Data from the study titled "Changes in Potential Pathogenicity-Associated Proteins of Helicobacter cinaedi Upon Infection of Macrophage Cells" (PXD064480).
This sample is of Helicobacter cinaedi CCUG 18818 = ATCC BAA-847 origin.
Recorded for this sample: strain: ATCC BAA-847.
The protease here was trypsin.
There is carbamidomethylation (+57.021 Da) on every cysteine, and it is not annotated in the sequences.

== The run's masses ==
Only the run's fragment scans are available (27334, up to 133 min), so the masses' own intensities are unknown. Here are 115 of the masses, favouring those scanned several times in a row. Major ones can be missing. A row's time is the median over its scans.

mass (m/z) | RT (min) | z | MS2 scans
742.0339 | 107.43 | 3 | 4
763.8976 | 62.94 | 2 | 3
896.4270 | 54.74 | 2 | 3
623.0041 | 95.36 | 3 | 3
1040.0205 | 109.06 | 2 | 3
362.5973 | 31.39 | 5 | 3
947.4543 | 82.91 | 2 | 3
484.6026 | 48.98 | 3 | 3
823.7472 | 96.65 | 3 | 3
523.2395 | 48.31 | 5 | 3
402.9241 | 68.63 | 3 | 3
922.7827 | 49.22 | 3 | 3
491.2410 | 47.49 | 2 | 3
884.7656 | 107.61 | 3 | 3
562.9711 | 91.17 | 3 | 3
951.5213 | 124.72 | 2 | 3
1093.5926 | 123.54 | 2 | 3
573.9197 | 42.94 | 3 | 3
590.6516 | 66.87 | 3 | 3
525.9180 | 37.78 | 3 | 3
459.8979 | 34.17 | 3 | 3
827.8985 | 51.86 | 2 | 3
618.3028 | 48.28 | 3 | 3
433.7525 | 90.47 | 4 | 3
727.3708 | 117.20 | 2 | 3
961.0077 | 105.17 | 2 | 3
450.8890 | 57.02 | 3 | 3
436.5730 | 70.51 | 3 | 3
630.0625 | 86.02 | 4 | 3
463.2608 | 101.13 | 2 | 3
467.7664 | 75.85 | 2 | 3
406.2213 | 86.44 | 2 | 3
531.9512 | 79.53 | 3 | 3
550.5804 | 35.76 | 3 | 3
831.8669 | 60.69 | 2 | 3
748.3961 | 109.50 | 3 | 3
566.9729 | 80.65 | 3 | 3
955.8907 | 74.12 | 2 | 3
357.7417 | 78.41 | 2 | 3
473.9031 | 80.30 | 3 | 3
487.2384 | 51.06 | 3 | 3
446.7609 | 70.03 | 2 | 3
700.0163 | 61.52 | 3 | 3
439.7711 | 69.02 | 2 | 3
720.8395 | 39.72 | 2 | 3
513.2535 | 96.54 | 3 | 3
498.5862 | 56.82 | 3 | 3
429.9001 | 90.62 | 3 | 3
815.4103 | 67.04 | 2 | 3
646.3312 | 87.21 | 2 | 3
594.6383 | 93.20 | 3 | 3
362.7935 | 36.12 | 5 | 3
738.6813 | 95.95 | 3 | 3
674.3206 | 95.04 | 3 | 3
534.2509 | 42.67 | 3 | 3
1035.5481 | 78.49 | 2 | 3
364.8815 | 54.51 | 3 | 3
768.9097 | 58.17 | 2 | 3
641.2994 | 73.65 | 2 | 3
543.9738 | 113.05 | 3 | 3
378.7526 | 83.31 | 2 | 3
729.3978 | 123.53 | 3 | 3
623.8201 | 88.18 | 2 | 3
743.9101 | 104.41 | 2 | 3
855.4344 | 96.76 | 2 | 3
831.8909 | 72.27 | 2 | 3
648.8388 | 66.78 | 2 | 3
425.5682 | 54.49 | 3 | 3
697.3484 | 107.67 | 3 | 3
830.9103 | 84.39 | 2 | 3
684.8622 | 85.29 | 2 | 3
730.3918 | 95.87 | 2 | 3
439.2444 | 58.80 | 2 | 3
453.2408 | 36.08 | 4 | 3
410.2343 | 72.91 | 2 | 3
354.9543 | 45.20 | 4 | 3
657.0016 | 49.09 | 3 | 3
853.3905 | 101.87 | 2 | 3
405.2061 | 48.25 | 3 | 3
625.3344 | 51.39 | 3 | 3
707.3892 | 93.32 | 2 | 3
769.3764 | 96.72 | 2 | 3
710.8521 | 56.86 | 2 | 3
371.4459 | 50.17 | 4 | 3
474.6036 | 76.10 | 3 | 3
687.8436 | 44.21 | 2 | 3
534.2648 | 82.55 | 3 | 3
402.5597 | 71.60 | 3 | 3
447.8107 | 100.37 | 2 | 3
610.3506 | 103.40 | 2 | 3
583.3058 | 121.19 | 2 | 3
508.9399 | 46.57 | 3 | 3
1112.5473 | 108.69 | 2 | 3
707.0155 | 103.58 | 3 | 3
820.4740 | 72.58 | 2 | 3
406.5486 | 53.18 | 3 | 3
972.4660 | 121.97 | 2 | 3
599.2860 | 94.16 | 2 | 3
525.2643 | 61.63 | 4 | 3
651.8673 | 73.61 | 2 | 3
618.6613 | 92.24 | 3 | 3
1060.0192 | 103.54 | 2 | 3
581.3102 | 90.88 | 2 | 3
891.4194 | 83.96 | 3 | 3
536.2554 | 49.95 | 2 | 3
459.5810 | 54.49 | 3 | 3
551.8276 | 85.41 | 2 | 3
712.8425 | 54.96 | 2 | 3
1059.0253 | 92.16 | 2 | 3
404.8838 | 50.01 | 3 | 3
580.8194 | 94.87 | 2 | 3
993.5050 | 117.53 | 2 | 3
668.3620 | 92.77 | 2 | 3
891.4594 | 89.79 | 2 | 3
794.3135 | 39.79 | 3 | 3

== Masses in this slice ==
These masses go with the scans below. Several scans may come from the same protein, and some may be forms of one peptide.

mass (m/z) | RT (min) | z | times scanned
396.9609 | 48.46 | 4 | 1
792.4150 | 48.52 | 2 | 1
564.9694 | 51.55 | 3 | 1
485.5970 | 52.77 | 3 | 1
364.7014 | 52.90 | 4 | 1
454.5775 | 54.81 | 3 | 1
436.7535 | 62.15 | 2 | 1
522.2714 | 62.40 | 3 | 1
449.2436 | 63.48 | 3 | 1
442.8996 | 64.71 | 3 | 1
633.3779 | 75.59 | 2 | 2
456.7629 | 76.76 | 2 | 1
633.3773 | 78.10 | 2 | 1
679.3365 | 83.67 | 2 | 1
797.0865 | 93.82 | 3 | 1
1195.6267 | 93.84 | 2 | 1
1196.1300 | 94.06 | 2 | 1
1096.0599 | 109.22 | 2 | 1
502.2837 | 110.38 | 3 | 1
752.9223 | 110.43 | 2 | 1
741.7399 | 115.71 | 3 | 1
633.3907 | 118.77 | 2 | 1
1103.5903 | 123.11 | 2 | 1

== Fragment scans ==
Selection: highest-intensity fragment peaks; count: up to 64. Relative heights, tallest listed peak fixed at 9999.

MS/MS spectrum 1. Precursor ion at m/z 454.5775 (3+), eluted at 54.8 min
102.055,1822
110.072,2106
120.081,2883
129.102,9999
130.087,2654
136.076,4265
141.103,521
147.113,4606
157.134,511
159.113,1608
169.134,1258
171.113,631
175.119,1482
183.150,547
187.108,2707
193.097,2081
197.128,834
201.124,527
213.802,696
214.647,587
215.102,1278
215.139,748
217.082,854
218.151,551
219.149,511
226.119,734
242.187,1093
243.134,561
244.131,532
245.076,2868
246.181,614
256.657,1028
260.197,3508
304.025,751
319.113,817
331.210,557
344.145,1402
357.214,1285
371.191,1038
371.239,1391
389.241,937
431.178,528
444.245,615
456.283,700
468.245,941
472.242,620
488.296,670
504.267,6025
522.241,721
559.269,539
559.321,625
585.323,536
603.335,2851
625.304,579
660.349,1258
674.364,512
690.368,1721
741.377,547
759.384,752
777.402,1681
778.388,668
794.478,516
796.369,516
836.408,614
What each peak is:
102.055	E immonium
129.102	y1-H2O
130.087	y1-NH3
147.113	y1
242.187	b2
260.197	y2
344.145	DVE internal
357.214	b3
371.191	b7-H2O 2+
389.241	y3
431.178	DVES internal
456.283	b4
472.242	KDVE internal
504.267	y4
585.323	b5
603.335	y5
690.368	y6
741.377	b7-H2O
759.384	b7
777.402	y7
Candidates:
#1 LKDVESSVDELK - 0.99
From: Calcineurin-like phosphoesterase domain-containing protein (HCBAA847_1335, A0AAI8MJD0)

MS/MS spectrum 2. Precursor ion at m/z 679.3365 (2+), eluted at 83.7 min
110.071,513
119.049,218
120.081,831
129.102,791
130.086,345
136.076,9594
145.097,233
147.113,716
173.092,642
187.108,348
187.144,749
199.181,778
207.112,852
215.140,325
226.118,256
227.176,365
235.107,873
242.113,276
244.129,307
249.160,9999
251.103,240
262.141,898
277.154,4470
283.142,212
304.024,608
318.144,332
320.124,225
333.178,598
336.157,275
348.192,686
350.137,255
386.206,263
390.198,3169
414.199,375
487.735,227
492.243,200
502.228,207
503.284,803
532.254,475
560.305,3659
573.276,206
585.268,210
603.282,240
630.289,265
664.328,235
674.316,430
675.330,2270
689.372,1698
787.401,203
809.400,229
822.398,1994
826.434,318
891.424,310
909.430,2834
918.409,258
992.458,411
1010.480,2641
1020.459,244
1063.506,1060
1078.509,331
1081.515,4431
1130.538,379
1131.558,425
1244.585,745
What each peak is: nothing assigned
Candidates: unidentified

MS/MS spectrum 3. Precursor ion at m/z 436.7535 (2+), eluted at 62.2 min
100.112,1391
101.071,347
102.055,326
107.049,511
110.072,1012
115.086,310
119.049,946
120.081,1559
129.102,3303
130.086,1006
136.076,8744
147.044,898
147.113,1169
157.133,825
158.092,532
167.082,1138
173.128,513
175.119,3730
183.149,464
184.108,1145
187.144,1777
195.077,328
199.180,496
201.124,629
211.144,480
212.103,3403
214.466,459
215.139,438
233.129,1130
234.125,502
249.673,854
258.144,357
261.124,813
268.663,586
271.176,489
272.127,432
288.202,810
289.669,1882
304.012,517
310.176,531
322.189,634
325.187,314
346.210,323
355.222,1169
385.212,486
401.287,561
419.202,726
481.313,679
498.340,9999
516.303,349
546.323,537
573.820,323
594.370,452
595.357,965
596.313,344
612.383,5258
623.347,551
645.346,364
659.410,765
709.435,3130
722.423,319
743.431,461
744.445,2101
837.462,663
What each peak is:
136.076	Y immonium
158.092	y1-NH3
175.119	y1
183.149	PI-CO internal
184.108	PN-CO internal
211.144	PI internal
212.103	PN internal
233.129	a2
249.673	y4 2+
261.124	b2
271.176	y2-NH3
288.202	y2
325.187	NPI internal
355.222	y6 2+
401.287	y3
481.313	y4-NH3
498.340	y4
595.357	y5-NH3
612.383	y5
709.435	y6
Candidates:
#1 YPNPILR - 0.99
From: Peptide deformylase (def, A0ABN0BC47)

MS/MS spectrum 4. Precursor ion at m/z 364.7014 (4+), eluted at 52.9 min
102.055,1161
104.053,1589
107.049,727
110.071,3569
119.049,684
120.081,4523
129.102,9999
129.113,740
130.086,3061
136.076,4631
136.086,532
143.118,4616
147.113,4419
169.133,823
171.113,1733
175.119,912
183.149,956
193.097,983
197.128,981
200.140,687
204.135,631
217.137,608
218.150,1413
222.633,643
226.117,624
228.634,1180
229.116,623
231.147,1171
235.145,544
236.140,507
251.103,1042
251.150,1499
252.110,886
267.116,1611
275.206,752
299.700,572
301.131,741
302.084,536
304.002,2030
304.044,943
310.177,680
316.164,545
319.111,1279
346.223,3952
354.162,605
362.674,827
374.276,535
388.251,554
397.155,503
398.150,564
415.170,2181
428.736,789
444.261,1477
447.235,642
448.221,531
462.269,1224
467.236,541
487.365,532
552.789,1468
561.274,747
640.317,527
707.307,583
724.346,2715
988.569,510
What each peak is:
110.071	H immonium
120.081	F immonium
129.102	y1-H2O
130.086	y1-NH3
136.076	Y immonium
147.113	y1
222.633	b4-H2O 2+
310.177	y2
354.162	y5-NH3 2+
362.674	y5 2+
415.170	YNH internal
444.261	b4-H2O
447.235	y3
448.221	AVYN internal
462.269	b4
561.274	y4
707.307	y5-NH3
724.346	y5
Candidates:
#1 KVFSVAVYNHYK at M+1 - 0.99
From: ATP-dependent Clp protease ATP-binding subunit ClpX (clpX, A0AAI8ML48)

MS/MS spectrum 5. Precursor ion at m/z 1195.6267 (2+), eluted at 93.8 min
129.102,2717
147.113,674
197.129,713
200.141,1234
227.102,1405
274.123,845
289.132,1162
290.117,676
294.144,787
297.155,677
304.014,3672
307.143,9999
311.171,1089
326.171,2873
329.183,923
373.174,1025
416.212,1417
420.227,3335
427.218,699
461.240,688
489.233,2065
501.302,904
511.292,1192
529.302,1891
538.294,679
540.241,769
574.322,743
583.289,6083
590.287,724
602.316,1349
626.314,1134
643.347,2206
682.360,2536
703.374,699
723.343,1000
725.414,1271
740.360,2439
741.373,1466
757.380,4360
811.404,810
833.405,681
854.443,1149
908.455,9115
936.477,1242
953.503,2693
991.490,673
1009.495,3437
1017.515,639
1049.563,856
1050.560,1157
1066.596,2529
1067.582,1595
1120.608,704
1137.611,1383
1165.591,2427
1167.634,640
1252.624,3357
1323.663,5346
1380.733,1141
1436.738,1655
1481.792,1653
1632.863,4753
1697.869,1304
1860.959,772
What each peak is:
129.102	y1-H2O
147.113	y1
197.129	PV internal
200.141	b2
227.102	PE internal
274.123	IC internal
289.132	y2-H2O
290.117	y2-NH3
307.143	y2
311.171	b3-H2O
326.171	PEV internal
329.183	b3
416.212	b4
420.227	y3
427.218	VTPE internal
489.233	PEVY internal
501.302	a5
511.292	b5-H2O
529.302	b5
583.289	y4
602.316	PEVYI internal
626.314	b6-NH3
643.347	b6
682.360	y5
740.360	b7-NH3
757.380	b7
811.404	y6
854.443	b8
908.455	y7
936.477	b9-NH3
953.503	b9
991.490	y8-H2O
1009.495	y8
1049.563	b10-NH3
1050.560	b10-NH3 isotope
1066.596	b10
1120.608	b11-NH3
1137.611	b11
1165.591	y10
1252.624	y11
1323.663	y12
1380.733	b14
1436.738	y13
1481.792	b15
1632.863	y15
1860.959	y17
Candidates:
#1 AKESINNPVIASGVTPEVYICK at M+1 - 0.99
From: ATP-dependent Clp protease ATP-binding subunit ClpX (clpX, A0AAI8ML48)

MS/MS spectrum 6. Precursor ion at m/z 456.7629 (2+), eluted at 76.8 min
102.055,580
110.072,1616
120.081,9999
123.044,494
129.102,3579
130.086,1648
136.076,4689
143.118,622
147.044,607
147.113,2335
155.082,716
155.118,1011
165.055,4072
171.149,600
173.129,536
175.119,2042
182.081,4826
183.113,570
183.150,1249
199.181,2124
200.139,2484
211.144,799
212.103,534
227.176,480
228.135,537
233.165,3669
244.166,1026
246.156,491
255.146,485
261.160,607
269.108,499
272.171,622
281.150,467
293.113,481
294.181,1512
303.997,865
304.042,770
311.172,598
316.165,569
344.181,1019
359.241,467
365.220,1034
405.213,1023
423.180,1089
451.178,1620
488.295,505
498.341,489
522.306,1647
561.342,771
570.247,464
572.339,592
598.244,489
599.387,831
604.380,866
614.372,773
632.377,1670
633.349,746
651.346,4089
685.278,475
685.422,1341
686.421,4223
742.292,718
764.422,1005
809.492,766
What each peak is:
120.081	F immonium
136.076	Y immonium
182.081	y1
211.144	b2-NH3
272.171	b5-H2O 2+
281.150	y2
405.213	FSVA internal
561.342	b5
604.380	a6
614.372	b6-H2O
632.377	b6
Candidates:
#1 KVFSVAVY - 0.55
From: ATP-dependent Clp protease ATP-binding subunit ClpX (clpX, A0AAI8ML48), if the peptide is right

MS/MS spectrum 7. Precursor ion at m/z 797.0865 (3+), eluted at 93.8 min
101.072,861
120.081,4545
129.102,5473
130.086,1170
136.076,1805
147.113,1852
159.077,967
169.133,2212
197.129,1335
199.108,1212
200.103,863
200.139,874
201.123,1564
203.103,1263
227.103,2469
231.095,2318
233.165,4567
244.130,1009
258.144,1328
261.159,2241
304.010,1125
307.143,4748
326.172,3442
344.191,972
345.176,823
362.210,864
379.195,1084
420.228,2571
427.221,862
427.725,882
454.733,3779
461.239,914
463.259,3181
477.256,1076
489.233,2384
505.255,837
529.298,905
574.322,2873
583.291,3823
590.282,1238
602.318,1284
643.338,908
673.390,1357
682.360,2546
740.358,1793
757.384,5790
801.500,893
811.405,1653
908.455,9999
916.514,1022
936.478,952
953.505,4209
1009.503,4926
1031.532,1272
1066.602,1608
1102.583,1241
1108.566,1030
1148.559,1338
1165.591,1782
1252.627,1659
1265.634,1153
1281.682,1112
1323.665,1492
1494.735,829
What each peak is:
129.102	y1-H2O
130.086	y1-NH3
136.076	Y immonium
147.113	y1
159.077	AS internal
169.133	PV-CO internal
197.129	PV internal
199.108	TP internal
200.139	b2
201.123	SI internal
227.103	PE internal
244.130	SGV internal
258.144	KE internal
307.143	y2
326.172	PEV internal
345.176	KES internal
379.195	b7 2+
420.228	y3
427.221	VTPE internal
427.725	b8 2+
454.733	y7 2+
477.256	b9 2+
489.233	PEVY internal
505.255	y8 2+
529.298	b5
583.291	y4
602.318	PEVYI internal
643.338	b6
682.360	y5
740.358	b7-NH3
757.384	b7
811.405	y6
908.455	y7
936.478	b9-NH3
953.505	b9
1009.503	y8
1108.566	y9
1148.559	y10-NH3
1165.591	y10
1252.627	y11
1281.682	b13
1323.665	y12
Candidates:
#1 AKESINNPVIASGVTPEVYICK - 0.99
From: ATP-dependent Clp protease ATP-binding subunit ClpX (clpX, A0AAI8ML48)

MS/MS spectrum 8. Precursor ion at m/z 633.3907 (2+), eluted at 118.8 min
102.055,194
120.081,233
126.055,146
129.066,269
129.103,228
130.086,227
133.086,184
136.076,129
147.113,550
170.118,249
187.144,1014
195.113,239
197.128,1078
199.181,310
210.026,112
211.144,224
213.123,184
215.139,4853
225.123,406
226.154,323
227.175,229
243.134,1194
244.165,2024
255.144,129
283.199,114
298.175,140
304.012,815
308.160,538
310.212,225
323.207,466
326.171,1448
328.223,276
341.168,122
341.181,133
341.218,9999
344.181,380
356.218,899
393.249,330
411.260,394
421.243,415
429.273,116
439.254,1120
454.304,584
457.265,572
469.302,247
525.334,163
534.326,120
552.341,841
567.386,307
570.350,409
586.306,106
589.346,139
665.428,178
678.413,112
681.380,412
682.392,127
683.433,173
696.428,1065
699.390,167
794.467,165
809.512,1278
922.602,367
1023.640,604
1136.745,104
What each peak is:
102.055	a1
129.103	y1-H2O
130.086	y1-NH3
147.113	y1
195.113	PP internal
199.181	LL-CO internal
211.144	LP internal
215.139	a2
225.123	b2-H2O
226.154	y2-H2O
227.175	LL internal
243.134	b2
244.165	y2
310.212	ITL-H2O internal
323.207	y3-H2O
326.171	b3-H2O
328.223	ITL internal
341.218	y3
344.181	b3
356.218	LLE internal
429.273	a4
439.254	b4-H2O
454.304	y4
457.265	b4
469.302	LLEL internal
552.341	b5-H2O
567.386	y5
570.350	b5
678.413	y6-H2O
681.380	b6-H2O
696.428	y6
699.390	b6
794.467	b7-H2O
809.512	y7
922.602	y8
1023.640	y9
Candidates:
#1 EITLLELLPPK - 0.99
From: Calcineurin-like phosphoesterase domain-containing protein (HCBAA847_1335, A0AAI8MJD0)

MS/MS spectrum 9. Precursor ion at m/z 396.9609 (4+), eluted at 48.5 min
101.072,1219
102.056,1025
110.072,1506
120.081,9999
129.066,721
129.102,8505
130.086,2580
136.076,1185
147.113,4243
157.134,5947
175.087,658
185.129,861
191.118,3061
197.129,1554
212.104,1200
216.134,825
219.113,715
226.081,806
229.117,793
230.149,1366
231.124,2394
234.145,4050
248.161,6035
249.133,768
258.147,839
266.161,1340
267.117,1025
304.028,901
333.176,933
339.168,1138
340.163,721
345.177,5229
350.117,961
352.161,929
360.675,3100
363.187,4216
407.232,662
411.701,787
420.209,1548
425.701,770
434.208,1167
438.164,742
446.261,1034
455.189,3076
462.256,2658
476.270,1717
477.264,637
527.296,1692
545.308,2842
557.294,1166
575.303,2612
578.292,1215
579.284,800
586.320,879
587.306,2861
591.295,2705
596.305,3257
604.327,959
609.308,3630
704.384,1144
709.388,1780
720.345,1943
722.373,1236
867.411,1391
What each peak is:
101.072	Q immonium
110.072	H immonium
120.081	F immonium
129.102	y1-H2O
130.086	y1-NH3
147.113	y1
212.104	PN internal
229.117	ID internal
230.149	y2-H2O
248.161	y2
249.133	b2-NH3
266.161	b2
340.163	PNQ internal
345.177	y3-H2O
352.161	b6-NH3 2+
360.675	b6 2+
363.187	y3
434.208	b7 2+
455.189	PNQD internal
476.270	y4
586.320	y5-H2O
587.306	b5-H2O
604.327	y5
720.345	b6
867.411	b7
Candidates:
#1 KHPNQDFIQIDTK at M+1 - 0.99
From: ATP-dependent Clp protease ATP-binding subunit ClpX (clpX, A0AAI8ML48)

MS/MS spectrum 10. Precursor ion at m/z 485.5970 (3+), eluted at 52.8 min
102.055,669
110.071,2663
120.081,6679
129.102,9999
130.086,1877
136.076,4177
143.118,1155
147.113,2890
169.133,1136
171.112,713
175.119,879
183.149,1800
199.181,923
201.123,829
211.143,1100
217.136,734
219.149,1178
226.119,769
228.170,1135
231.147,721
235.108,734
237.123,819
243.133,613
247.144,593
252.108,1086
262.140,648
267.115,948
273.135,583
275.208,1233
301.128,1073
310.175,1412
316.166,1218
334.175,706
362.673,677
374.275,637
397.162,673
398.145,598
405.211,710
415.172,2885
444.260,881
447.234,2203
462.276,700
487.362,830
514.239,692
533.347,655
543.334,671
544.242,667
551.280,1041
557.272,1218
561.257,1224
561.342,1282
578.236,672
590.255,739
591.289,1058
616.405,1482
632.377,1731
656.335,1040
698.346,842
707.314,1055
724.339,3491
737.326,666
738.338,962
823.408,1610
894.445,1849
What each peak is:
110.071	H immonium
120.081	F immonium
129.102	y1-H2O
130.086	y1-NH3
136.076	Y immonium
143.118	VA-CO internal
147.113	y1
171.112	VA internal
211.143	b2-NH3
219.149	VF-CO internal
228.170	b2
235.108	FS internal
247.144	VF internal
252.108	NH internal
273.135	HY-CO internal
301.128	HY internal
310.175	y2
316.166	VFS-H2O internal
334.175	VFS internal
362.673	y5 2+
405.211	FSVA internal
415.172	YNH internal
444.260	b4-H2O
447.234	y3
514.239	VYNH internal
533.347	a5
561.342	b5
578.236	YNHY internal
632.377	b6
707.314	y5-NH3
724.339	y5
823.408	y6
894.445	y7
Candidates:
#1 KVFSVAVYNHYK - 0.99
From: ATP-dependent Clp protease ATP-binding subunit ClpX (clpX, A0AAI8ML48)
Likely co-fragmented peptide: M[Oxidation]NKAEFVELVKK, charge 3, m/z 484.60; its peaks: y2 275.208, y3 374.275, y4 487.362, b5 590.255, y5 616.405, b6 737.326

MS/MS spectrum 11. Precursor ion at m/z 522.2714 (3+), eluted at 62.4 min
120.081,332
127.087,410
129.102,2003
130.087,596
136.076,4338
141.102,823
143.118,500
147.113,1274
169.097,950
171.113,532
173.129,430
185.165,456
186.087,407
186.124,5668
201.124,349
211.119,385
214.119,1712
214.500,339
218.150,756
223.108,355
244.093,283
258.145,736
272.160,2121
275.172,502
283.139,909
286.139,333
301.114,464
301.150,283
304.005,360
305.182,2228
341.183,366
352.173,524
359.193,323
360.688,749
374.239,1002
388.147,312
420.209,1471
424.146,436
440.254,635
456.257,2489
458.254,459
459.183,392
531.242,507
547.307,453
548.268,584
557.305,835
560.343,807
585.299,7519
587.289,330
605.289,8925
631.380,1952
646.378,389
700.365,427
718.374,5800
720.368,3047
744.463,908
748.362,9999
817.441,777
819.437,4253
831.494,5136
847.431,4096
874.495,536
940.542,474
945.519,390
What each peak is:
129.102	y1-H2O
130.087	y1-NH3
136.076	Y immonium
147.113	y1
186.087	GQ internal
201.124	y2-NH3
211.119	b2-NH3
218.150	y2
244.093	QD internal
301.114	GQD internal
305.182	y3
388.147	GQDS internal
420.209	y4
456.257	b4
531.242	y5-NH3
548.268	y5
557.305	a5
585.299	b5
605.289	y6
700.365	y7-H2O
718.374	y7
720.368	a6
748.362	b6
817.441	y8
819.437	a7
847.431	b7
Candidates:
#1 ARLDEYVIGQDSAK - 0.99
From: ATP-dependent Clp protease ATP-binding subunit ClpX (clpX, A0AAI8ML48)
Likely co-fragmented peptide: VADLVIESAK, charge 2, m/z 522.80; its peaks: b2 171.113, b3 286.139, y5 547.307, y6 646.378, y8 874.495

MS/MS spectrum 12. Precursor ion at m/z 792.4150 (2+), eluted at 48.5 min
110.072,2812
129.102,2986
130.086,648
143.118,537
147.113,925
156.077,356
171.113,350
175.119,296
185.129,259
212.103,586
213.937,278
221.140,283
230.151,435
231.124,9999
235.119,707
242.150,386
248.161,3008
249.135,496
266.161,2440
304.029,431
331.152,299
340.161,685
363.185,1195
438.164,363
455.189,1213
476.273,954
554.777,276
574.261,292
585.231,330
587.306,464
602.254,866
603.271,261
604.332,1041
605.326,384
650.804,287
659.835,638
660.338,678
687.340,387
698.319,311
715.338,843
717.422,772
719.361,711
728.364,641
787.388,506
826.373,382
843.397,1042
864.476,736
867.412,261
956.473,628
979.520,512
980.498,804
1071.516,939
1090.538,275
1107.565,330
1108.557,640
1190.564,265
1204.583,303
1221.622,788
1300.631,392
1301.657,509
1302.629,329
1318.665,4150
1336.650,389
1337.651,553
What each peak is:
110.072	H immonium
129.102	y1-H2O
130.086	y1-NH3
147.113	y1
212.103	PN internal
230.151	y2-H2O
235.119	HP internal
242.150	IQ internal
248.161	y2
249.135	b2-NH3
266.161	b2
340.161	PNQ internal
363.185	y3
455.189	PNQD internal
476.273	y4
554.777	b9 2+
587.306	b5-H2O
602.254	PNQDF internal
604.332	y5
605.326	b5
659.835	y11 2+
660.338	y11 2+ isotope
715.338	PNQDFI internal
717.422	y6
719.361	b12 2+
728.364	y12 2+
864.476	y7
867.412	b7
979.520	y8
980.498	b8
1090.538	b9-H2O
1107.565	y9
1108.557	b9
1204.583	y10-NH3
1221.622	b10
1301.657	y11-NH3
1318.665	y11
1336.650	b11
1337.651	b11 isotope
Candidates:
#1 KHPNQDFIQIDTK - 0.99
From: ATP-dependent Clp protease ATP-binding subunit ClpX (clpX, A0AAI8ML48)

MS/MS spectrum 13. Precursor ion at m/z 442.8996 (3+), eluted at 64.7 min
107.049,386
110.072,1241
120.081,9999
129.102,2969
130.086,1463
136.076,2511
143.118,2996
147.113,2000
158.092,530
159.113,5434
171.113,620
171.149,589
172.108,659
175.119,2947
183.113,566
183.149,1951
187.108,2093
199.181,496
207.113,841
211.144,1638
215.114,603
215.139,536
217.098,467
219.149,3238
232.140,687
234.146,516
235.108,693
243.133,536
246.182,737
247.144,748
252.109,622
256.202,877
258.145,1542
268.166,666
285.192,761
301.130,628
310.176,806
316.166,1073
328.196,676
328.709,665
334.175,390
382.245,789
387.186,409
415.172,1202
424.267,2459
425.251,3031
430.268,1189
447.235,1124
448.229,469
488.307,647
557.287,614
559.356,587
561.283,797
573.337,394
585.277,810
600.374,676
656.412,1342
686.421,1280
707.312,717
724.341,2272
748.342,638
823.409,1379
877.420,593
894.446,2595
Against scan 10, the neutral mass is about 128.09 Da lighter. The peaks in common include scan 10's y1, y2, y3, y5, y6 and y7.
What each peak is:
110.072	H immonium
120.081	F immonium
129.102	y1-H2O
130.086	y1-NH3
136.076	Y immonium
147.113	y1
219.149	a2
247.144	b2
258.145	SVA internal
310.176	y2
316.166	b3-H2O
334.175	b3
415.172	YNH internal
447.235	y3
561.283	y4
707.312	y5-NH3
724.341	y5
823.409	y6
877.420	y7-NH3
894.446	y7
Candidates:
#1 VFSVAVYNHYK - 0.99
From: ATP-dependent Clp protease ATP-binding subunit ClpX (clpX, A0AAI8ML48)

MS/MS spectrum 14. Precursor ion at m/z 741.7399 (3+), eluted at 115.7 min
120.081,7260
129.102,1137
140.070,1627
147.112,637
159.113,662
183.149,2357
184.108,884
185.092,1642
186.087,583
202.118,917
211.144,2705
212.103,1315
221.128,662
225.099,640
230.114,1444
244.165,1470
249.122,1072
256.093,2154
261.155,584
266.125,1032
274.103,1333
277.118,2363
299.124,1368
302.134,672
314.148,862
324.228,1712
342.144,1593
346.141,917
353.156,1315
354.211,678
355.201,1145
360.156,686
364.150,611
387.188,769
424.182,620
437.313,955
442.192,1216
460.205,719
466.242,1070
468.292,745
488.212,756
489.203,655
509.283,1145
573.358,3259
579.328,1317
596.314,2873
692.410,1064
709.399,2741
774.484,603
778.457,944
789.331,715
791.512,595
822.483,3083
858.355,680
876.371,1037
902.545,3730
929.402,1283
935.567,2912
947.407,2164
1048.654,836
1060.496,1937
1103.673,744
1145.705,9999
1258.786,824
What each peak is:
120.081	F immonium
129.102	y1-H2O
147.112	y1
183.149	LP-CO internal
202.118	a2
211.144	LP internal
212.103	b2-H2O
221.128	TF-CO internal
225.099	SH internal
230.114	b2
244.165	y2
249.122	TF internal
256.093	DSA-H2O internal
266.125	HQ internal
274.103	DSA internal
277.118	FE internal
302.134	SVD internal
324.228	LPI internal
346.141	FES-H2O internal
353.156	SHQ internal
354.211	y3-H2O
355.201	y6 2+
360.156	b3-NH3
364.150	FES internal
387.188	DSAL internal
437.313	LPII internal
466.242	LSHQ internal
468.292	y8 2+
488.212	b4-H2O
489.203	b4-NH3
509.283	y4
573.358	y10 2+
596.314	y5
709.399	y6
822.483	y7
876.371	b8-H2O
935.567	y8
947.407	b9-H2O
1048.654	y9
1060.496	b10-H2O
1145.705	y10
1258.786	y11
Candidates:
#1 QTFESVDSALPIILLSHQPK - 0.99
From: Calcineurin-like phosphoesterase domain-containing protein (HCBAA847_1335, A0AAI8MJD0)

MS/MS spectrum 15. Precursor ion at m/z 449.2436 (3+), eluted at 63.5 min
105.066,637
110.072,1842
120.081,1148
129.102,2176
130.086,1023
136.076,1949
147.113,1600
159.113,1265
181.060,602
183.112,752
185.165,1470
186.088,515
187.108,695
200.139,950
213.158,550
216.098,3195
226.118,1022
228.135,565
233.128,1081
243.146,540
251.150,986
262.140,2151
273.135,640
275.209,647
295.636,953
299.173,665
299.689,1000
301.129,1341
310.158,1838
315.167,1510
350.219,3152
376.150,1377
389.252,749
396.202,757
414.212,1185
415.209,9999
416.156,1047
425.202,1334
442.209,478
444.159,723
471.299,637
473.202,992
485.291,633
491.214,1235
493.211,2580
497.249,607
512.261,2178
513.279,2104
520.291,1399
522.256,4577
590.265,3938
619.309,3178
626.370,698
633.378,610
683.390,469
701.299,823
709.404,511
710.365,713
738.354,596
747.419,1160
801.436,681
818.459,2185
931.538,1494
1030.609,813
What each peak is:
110.072	H immonium
129.102	y1-H2O
130.086	y1-NH3
136.076	Y immonium
147.113	y1
185.165	a2
213.158	b2
262.140	y2
310.158	y5 2+
350.219	b3
376.150	PYD internal
414.212	IHY internal
425.202	y3
473.202	PPYD internal
513.279	b4
522.256	y4
619.309	y5
626.370	b5
709.404	b6-H2O
Candidates:
#1 VIHYLTPPYDK - 0.99
From: Calcineurin-like phosphoesterase domain-containing protein (HCBAA847_1335, A0AAI8MJD0)

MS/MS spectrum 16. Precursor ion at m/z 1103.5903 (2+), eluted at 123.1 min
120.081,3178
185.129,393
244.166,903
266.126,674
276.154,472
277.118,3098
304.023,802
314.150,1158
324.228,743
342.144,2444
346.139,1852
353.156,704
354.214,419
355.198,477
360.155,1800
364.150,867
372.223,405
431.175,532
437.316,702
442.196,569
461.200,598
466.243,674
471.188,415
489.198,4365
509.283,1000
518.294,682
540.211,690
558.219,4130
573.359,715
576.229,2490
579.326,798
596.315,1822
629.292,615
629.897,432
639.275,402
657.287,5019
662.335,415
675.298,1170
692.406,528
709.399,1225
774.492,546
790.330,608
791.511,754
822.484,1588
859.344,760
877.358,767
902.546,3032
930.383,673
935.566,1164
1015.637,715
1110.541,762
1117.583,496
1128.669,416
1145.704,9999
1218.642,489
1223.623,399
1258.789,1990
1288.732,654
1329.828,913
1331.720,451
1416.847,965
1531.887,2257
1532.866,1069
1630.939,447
Against scan 14, the neutral mass is about 17.03 Da lighter. Recurring here: that scan's y4, y5, y6, y7, y8, y10, y10 2+ and y11.
What each peak is:
120.081	F immonium
185.129	AL internal
244.166	y2
266.126	HQ internal
277.118	FE internal
324.228	LPI internal
342.144	b3-H2O
346.139	FES-H2O internal
353.156	SHQ internal
354.214	y3-H2O
355.198	y3-NH3
360.155	b3
364.150	FES internal
372.223	y3
431.175	ESVD internal
437.316	LPII internal
461.200	a4
466.243	LSHQ internal
471.188	b4-H2O
489.198	b4
509.283	y4
558.219	b5-H2O
573.359	y10 2+
576.229	b5
596.315	y5
629.897	y11 2+
657.287	b6-H2O
675.298	b6
709.399	y6
790.330	b7
822.484	y7
859.344	b8-H2O
877.358	b8
930.383	b9-H2O
935.566	y8
1128.669	y10-NH3
1145.704	y10
1258.789	y11
1329.828	y12
1416.847	y13
1531.887	y14
1630.939	y15
Candidates:
#1 [Gln->pyro-Glu]-QTFESVDSALPIILLSHQPK - 0.99
From: Calcineurin-like phosphoesterase domain-containing protein (HCBAA847_1335, A0AAI8MJD0)

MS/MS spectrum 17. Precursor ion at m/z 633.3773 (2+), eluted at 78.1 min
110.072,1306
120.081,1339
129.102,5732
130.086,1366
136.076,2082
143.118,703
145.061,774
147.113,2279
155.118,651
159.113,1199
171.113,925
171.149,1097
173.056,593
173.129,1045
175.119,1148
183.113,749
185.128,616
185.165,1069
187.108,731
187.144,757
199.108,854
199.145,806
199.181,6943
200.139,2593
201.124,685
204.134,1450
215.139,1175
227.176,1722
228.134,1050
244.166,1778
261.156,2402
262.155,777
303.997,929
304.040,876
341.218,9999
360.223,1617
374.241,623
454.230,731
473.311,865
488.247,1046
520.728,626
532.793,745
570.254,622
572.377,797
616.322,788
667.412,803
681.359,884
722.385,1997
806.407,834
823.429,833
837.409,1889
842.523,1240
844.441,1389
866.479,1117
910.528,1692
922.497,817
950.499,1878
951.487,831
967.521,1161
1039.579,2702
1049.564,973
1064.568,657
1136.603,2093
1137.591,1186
What each peak is:
129.102	y1-H2O
130.086	y1-NH3
147.113	y1
199.181	a2
227.176	b2
244.166	y2
341.218	y3
667.412	y6
910.528	y9
1039.579	y10
Candidates:
#1 IIEGSVVNIPPK - 0.99
From: ATP-dependent Clp protease ATP-binding subunit ClpX (clpX, A0AAI8ML48)

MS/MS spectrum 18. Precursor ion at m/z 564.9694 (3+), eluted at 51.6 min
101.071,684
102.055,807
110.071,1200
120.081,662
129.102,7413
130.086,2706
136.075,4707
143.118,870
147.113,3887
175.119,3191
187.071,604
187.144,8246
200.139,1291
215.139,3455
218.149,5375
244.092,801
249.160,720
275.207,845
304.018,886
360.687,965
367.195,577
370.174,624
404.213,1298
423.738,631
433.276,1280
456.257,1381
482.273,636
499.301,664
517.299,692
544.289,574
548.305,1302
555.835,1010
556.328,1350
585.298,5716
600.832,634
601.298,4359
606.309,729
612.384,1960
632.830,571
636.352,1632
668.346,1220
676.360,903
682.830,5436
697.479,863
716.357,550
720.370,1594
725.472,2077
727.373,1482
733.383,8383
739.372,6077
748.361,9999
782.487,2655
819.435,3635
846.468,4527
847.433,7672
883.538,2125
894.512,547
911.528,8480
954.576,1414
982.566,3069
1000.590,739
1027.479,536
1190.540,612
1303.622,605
Relative to scan 11, this peptide measures about 128.09 Da heavier. Recurring here: scan 11's b4, b5, b6, b7 and y1. Shifted by that mass: that scan's y3 to 433.276 (y4 here), y4 to 548.305 (y5 here), y5 to 676.360 (y6 here), y6 to 733.383 (y7 here), y7 to 846.468 (y8 here).
What each peak is:
101.071	Q immonium
102.055	E immonium
129.102	y1-H2O
130.086	y1-NH3
136.075	Y immonium
147.113	y1
275.207	y2
367.195	y7 2+
423.738	y8 2+
433.276	y4
456.257	b4
548.305	y5
585.298	b5
676.360	y6
716.357	y7-NH3
720.370	a6
733.383	y7
748.361	b6
819.435	a7
846.468	y8
847.433	b7
Candidates:
#1 ARLDEYVIGQDSAKK - 0.99
From: ATP-dependent Clp protease ATP-binding subunit ClpX (clpX, A0AAI8ML48)
Likely co-fragmented peptide: RLQTLLGEAK, charge 2, m/z 564.84; its peaks: y2 218.149, y4 404.213, b4 499.301, y5 517.299, b5 612.384, b7 782.487, b8 911.528, b9 982.566

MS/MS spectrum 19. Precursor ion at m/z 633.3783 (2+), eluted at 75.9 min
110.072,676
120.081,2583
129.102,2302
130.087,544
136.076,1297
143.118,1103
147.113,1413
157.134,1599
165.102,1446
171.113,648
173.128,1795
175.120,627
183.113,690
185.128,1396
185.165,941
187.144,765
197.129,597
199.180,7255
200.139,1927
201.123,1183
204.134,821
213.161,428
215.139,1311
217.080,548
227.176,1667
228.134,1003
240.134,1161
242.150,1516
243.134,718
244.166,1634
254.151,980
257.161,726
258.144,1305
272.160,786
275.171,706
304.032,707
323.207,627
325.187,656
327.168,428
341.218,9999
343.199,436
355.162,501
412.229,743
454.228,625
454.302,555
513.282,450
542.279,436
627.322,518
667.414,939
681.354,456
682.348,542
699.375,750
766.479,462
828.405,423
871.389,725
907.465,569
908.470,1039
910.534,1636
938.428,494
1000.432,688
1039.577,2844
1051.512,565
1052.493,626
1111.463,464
The same precursor as scan 17, but 2 min earlier. The peaks in common include scan 17's b2, y1, y2, y3, y6, y9 and y10.
What each peak is:
129.102	y1-H2O
130.087	y1-NH3
147.113	y1
199.180	a2
227.176	b2
244.166	y2
323.207	y3-H2O
325.187	NIP internal
341.218	y3
343.199	GSVV internal
454.302	y4
667.414	y6
766.479	y7
910.534	y9
1039.577	y10
Candidates:
#1 IIEGSVVNIPPK - 0.99
From: ATP-dependent Clp protease ATP-binding subunit ClpX (clpX, A0AAI8ML48)

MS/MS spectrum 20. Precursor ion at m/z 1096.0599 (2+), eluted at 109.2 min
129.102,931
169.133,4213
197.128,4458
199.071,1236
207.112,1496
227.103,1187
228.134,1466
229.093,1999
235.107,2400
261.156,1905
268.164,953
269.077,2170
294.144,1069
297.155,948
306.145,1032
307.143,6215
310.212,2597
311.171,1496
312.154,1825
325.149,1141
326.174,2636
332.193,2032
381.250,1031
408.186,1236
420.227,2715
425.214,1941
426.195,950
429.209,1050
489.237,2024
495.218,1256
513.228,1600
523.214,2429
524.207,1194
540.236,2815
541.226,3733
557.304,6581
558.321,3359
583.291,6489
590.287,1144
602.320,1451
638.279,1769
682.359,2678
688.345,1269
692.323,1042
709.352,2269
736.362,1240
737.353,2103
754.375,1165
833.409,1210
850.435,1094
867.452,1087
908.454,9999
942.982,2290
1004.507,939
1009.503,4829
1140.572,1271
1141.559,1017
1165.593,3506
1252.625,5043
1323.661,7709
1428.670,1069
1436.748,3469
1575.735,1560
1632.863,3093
What each peak is:
129.102	y1-H2O
169.133	PV-CO internal
197.128	PV internal
199.071	b2-H2O
227.103	PE internal
228.134	IN internal
229.093	NN internal
307.143	y2
310.212	PVI internal
311.171	NPV internal
312.154	b3-H2O
381.250	PVIA internal
420.227	y3
425.214	NNPV internal
426.195	b4-H2O
429.209	SINN internal
489.237	PEVY internal
540.236	b5-H2O
541.226	b5-NH3
583.291	y4
602.320	PEVYI internal
638.279	b6-NH3
682.359	y5
736.362	b7-H2O
737.353	b7-NH3
754.375	b7
850.435	b8-NH3
867.452	b8
908.454	y7
1009.503	y8
1165.593	y10
1252.625	y11
1323.661	y12
1436.748	y13
1632.863	y15
Candidates:
#1 ESINNPVIASGVTPEVYICK at M+1 - 0.99
From: ATP-dependent Clp protease ATP-binding subunit ClpX (clpX, A0AAI8ML48)

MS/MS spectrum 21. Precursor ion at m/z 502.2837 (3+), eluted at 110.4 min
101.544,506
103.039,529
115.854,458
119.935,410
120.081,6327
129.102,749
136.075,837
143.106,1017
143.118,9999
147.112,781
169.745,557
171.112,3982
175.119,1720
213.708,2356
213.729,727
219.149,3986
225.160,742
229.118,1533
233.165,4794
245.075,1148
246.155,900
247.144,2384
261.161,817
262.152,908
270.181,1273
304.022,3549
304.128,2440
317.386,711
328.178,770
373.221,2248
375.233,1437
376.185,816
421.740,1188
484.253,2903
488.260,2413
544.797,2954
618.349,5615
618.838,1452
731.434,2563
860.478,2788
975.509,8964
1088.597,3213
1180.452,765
What each peak is:
120.081	F immonium
143.118	a2
171.112	b2
175.119	y1
219.149	VF-CO internal
229.118	ID internal
233.165	FI-CO internal
245.075	DE internal
247.144	VF internal
261.161	FI internal
262.152	y2
270.181	b3
375.233	y3
376.185	FID internal
421.740	y7-H2O 2+
488.260	y8 2+
544.797	y9 2+
618.349	y5
731.434	y6
860.478	y7
975.509	y8
1088.597	y9
Candidates:
#1 GIVFIDEIDKISR - 0.99
From: ATP-dependent Clp protease ATP-binding subunit ClpX (clpX, A0AAI8ML48)

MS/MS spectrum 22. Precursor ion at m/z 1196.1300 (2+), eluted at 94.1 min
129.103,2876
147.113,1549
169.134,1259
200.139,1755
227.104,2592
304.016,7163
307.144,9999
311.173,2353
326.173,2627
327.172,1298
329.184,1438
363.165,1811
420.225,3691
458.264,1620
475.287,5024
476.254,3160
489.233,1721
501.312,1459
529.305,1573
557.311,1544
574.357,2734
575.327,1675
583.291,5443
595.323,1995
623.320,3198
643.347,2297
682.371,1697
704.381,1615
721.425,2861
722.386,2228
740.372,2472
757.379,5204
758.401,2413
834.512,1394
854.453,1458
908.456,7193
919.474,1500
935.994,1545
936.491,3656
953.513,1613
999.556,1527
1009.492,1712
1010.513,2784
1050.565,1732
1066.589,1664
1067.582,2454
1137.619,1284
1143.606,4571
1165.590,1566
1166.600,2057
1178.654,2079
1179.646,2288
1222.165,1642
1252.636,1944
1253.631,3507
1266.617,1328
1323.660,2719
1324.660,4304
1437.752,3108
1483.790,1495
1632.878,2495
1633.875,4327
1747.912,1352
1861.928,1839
What each peak is:
129.103	y1-H2O
147.113	y1
200.139	b2
227.104	PE internal
307.144	y2
311.173	b3-H2O
326.173	PEV internal
329.184	b3
420.225	y3
458.264	KESI internal
489.233	PEVY internal
529.305	b5
583.291	y4
643.347	b6
682.371	y5
740.372	b7-NH3
757.379	b7
854.453	b8
908.456	y7
936.491	b9-NH3
953.513	b9
1009.492	y8
1066.589	b10
1137.619	b11
1165.590	y10
1166.600	y10 isotope
1252.636	y11
1253.631	y11 isotope
1323.660	y12
1324.660	y12 isotope
1632.878	y15
1633.875	y15 isotope
Candidates:
#1 AKESINNPVIASGVTPEVYICK at M+2 - 0.99
From: ATP-dependent Clp protease ATP-binding subunit ClpX (clpX, A0AAI8ML48)

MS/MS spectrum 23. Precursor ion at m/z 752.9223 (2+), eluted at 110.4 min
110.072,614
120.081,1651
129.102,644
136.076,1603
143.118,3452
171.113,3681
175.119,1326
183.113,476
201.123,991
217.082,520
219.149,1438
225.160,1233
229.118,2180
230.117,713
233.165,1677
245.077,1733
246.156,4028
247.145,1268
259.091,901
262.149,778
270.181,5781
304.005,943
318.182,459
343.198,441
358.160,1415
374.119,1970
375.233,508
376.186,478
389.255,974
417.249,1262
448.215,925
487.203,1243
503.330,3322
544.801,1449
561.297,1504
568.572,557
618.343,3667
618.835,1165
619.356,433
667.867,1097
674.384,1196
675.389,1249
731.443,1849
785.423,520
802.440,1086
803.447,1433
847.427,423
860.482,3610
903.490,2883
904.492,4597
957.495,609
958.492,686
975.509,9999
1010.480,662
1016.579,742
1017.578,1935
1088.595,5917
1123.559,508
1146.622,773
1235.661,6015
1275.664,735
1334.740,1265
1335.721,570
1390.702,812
The same neutral mass as scan 21, in a different charge state and at about the same time. Recurring here: that scan's y1, y2, y3, y6, y7, y8, y9 and y9 2+.
What each peak is:
120.081	F immonium
143.118	a2
171.113	b2
175.119	y1
183.113	IS-H2O internal
201.123	IS internal
217.082	DE-CO internal
219.149	VF-CO internal
229.118	ID internal
245.077	DE internal
247.145	VF internal
262.149	y2
270.181	b3
358.160	IDE internal
375.233	y3
376.186	FID internal
389.255	a4
417.249	b4
503.330	y4
544.801	y9 2+
667.867	y11 2+
731.443	y6
860.482	y7
957.495	y8-H2O
958.492	y8-NH3
975.509	y8
1088.595	y9
1235.661	y10
1334.740	y11
Candidates:
#1 GIVFIDEIDKISR - 0.99
From: ATP-dependent Clp protease ATP-binding subunit ClpX (clpX, A0AAI8ML48)

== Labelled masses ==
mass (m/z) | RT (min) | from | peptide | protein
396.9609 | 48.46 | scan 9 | KHPNQDFIQIDTK at M+1 | clpX
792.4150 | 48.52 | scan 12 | KHPNQDFIQIDTK | clpX
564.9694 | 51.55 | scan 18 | ARLDEYVIGQDSAKK | clpX
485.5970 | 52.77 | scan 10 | KVFSVAVYNHYK | clpX
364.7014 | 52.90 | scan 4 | KVFSVAVYNHYK at M+1 | clpX
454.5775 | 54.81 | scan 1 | LKDVESSVDELK | Calcineurin-like phosphoesterase domain-containing protein (A0AAI8MJD0)
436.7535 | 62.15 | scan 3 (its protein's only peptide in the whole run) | YPNPILR | def (rests on one peptide)
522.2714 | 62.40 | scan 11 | ARLDEYVIGQDSAK | clpX
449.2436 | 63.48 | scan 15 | VIHYLTPPYDK | Calcineurin-like phosphoesterase domain-containing protein (A0AAI8MJD0)
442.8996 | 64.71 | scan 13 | VFSVAVYNHYK | clpX
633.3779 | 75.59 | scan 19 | IIEGSVVNIPPK | clpX
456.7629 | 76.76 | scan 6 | KVFSVAVY (uncertain) | clpX, if the peptide is right
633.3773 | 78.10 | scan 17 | IIEGSVVNIPPK | clpX
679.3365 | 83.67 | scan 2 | unassigned | -
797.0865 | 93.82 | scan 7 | AKESINNPVIASGVTPEVYICK | clpX
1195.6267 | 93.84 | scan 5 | AKESINNPVIASGVTPEVYICK at M+1 | clpX
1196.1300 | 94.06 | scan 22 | AKESINNPVIASGVTPEVYICK at M+2 | clpX
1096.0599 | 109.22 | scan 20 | ESINNPVIASGVTPEVYICK at M+1 | clpX
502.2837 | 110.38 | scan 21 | GIVFIDEIDKISR | clpX
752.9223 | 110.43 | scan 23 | GIVFIDEIDKISR | clpX
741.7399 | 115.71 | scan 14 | QTFESVDSALPIILLSHQPK | Calcineurin-like phosphoesterase domain-containing protein (A0AAI8MJD0)
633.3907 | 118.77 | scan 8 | EITLLELLPPK | Calcineurin-like phosphoesterase domain-containing protein (A0AAI8MJD0)
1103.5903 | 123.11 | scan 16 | [Gln->pyro-Glu]-QTFESVDSALPIILLSHQPK | Calcineurin-like phosphoesterase domain-containing protein (A0AAI8MJD0)

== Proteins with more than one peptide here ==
- Scans 1, 8, 14, 15 and 16: 4 peptides of Calcineurin-like phosphoesterase domain-containing protein (HCBAA847_1335, A0AAI8MJD0). These scans cover residues 203-214, 283-313 and 375-385 of its 385 residues.
- Scans 4, 5, 7, 9, 10, 11, 12, 13, 17, 18, 19, 20, 21, 22 and 23: 9 peptides of ATP-dependent Clp protease ATP-binding subunit ClpX (clpX, A0AAI8ML48). These scans cover residues 14-35, 77-102, 189-201, 224-235 and 239-251 of its 427 residues. Scan 6 may belong here too.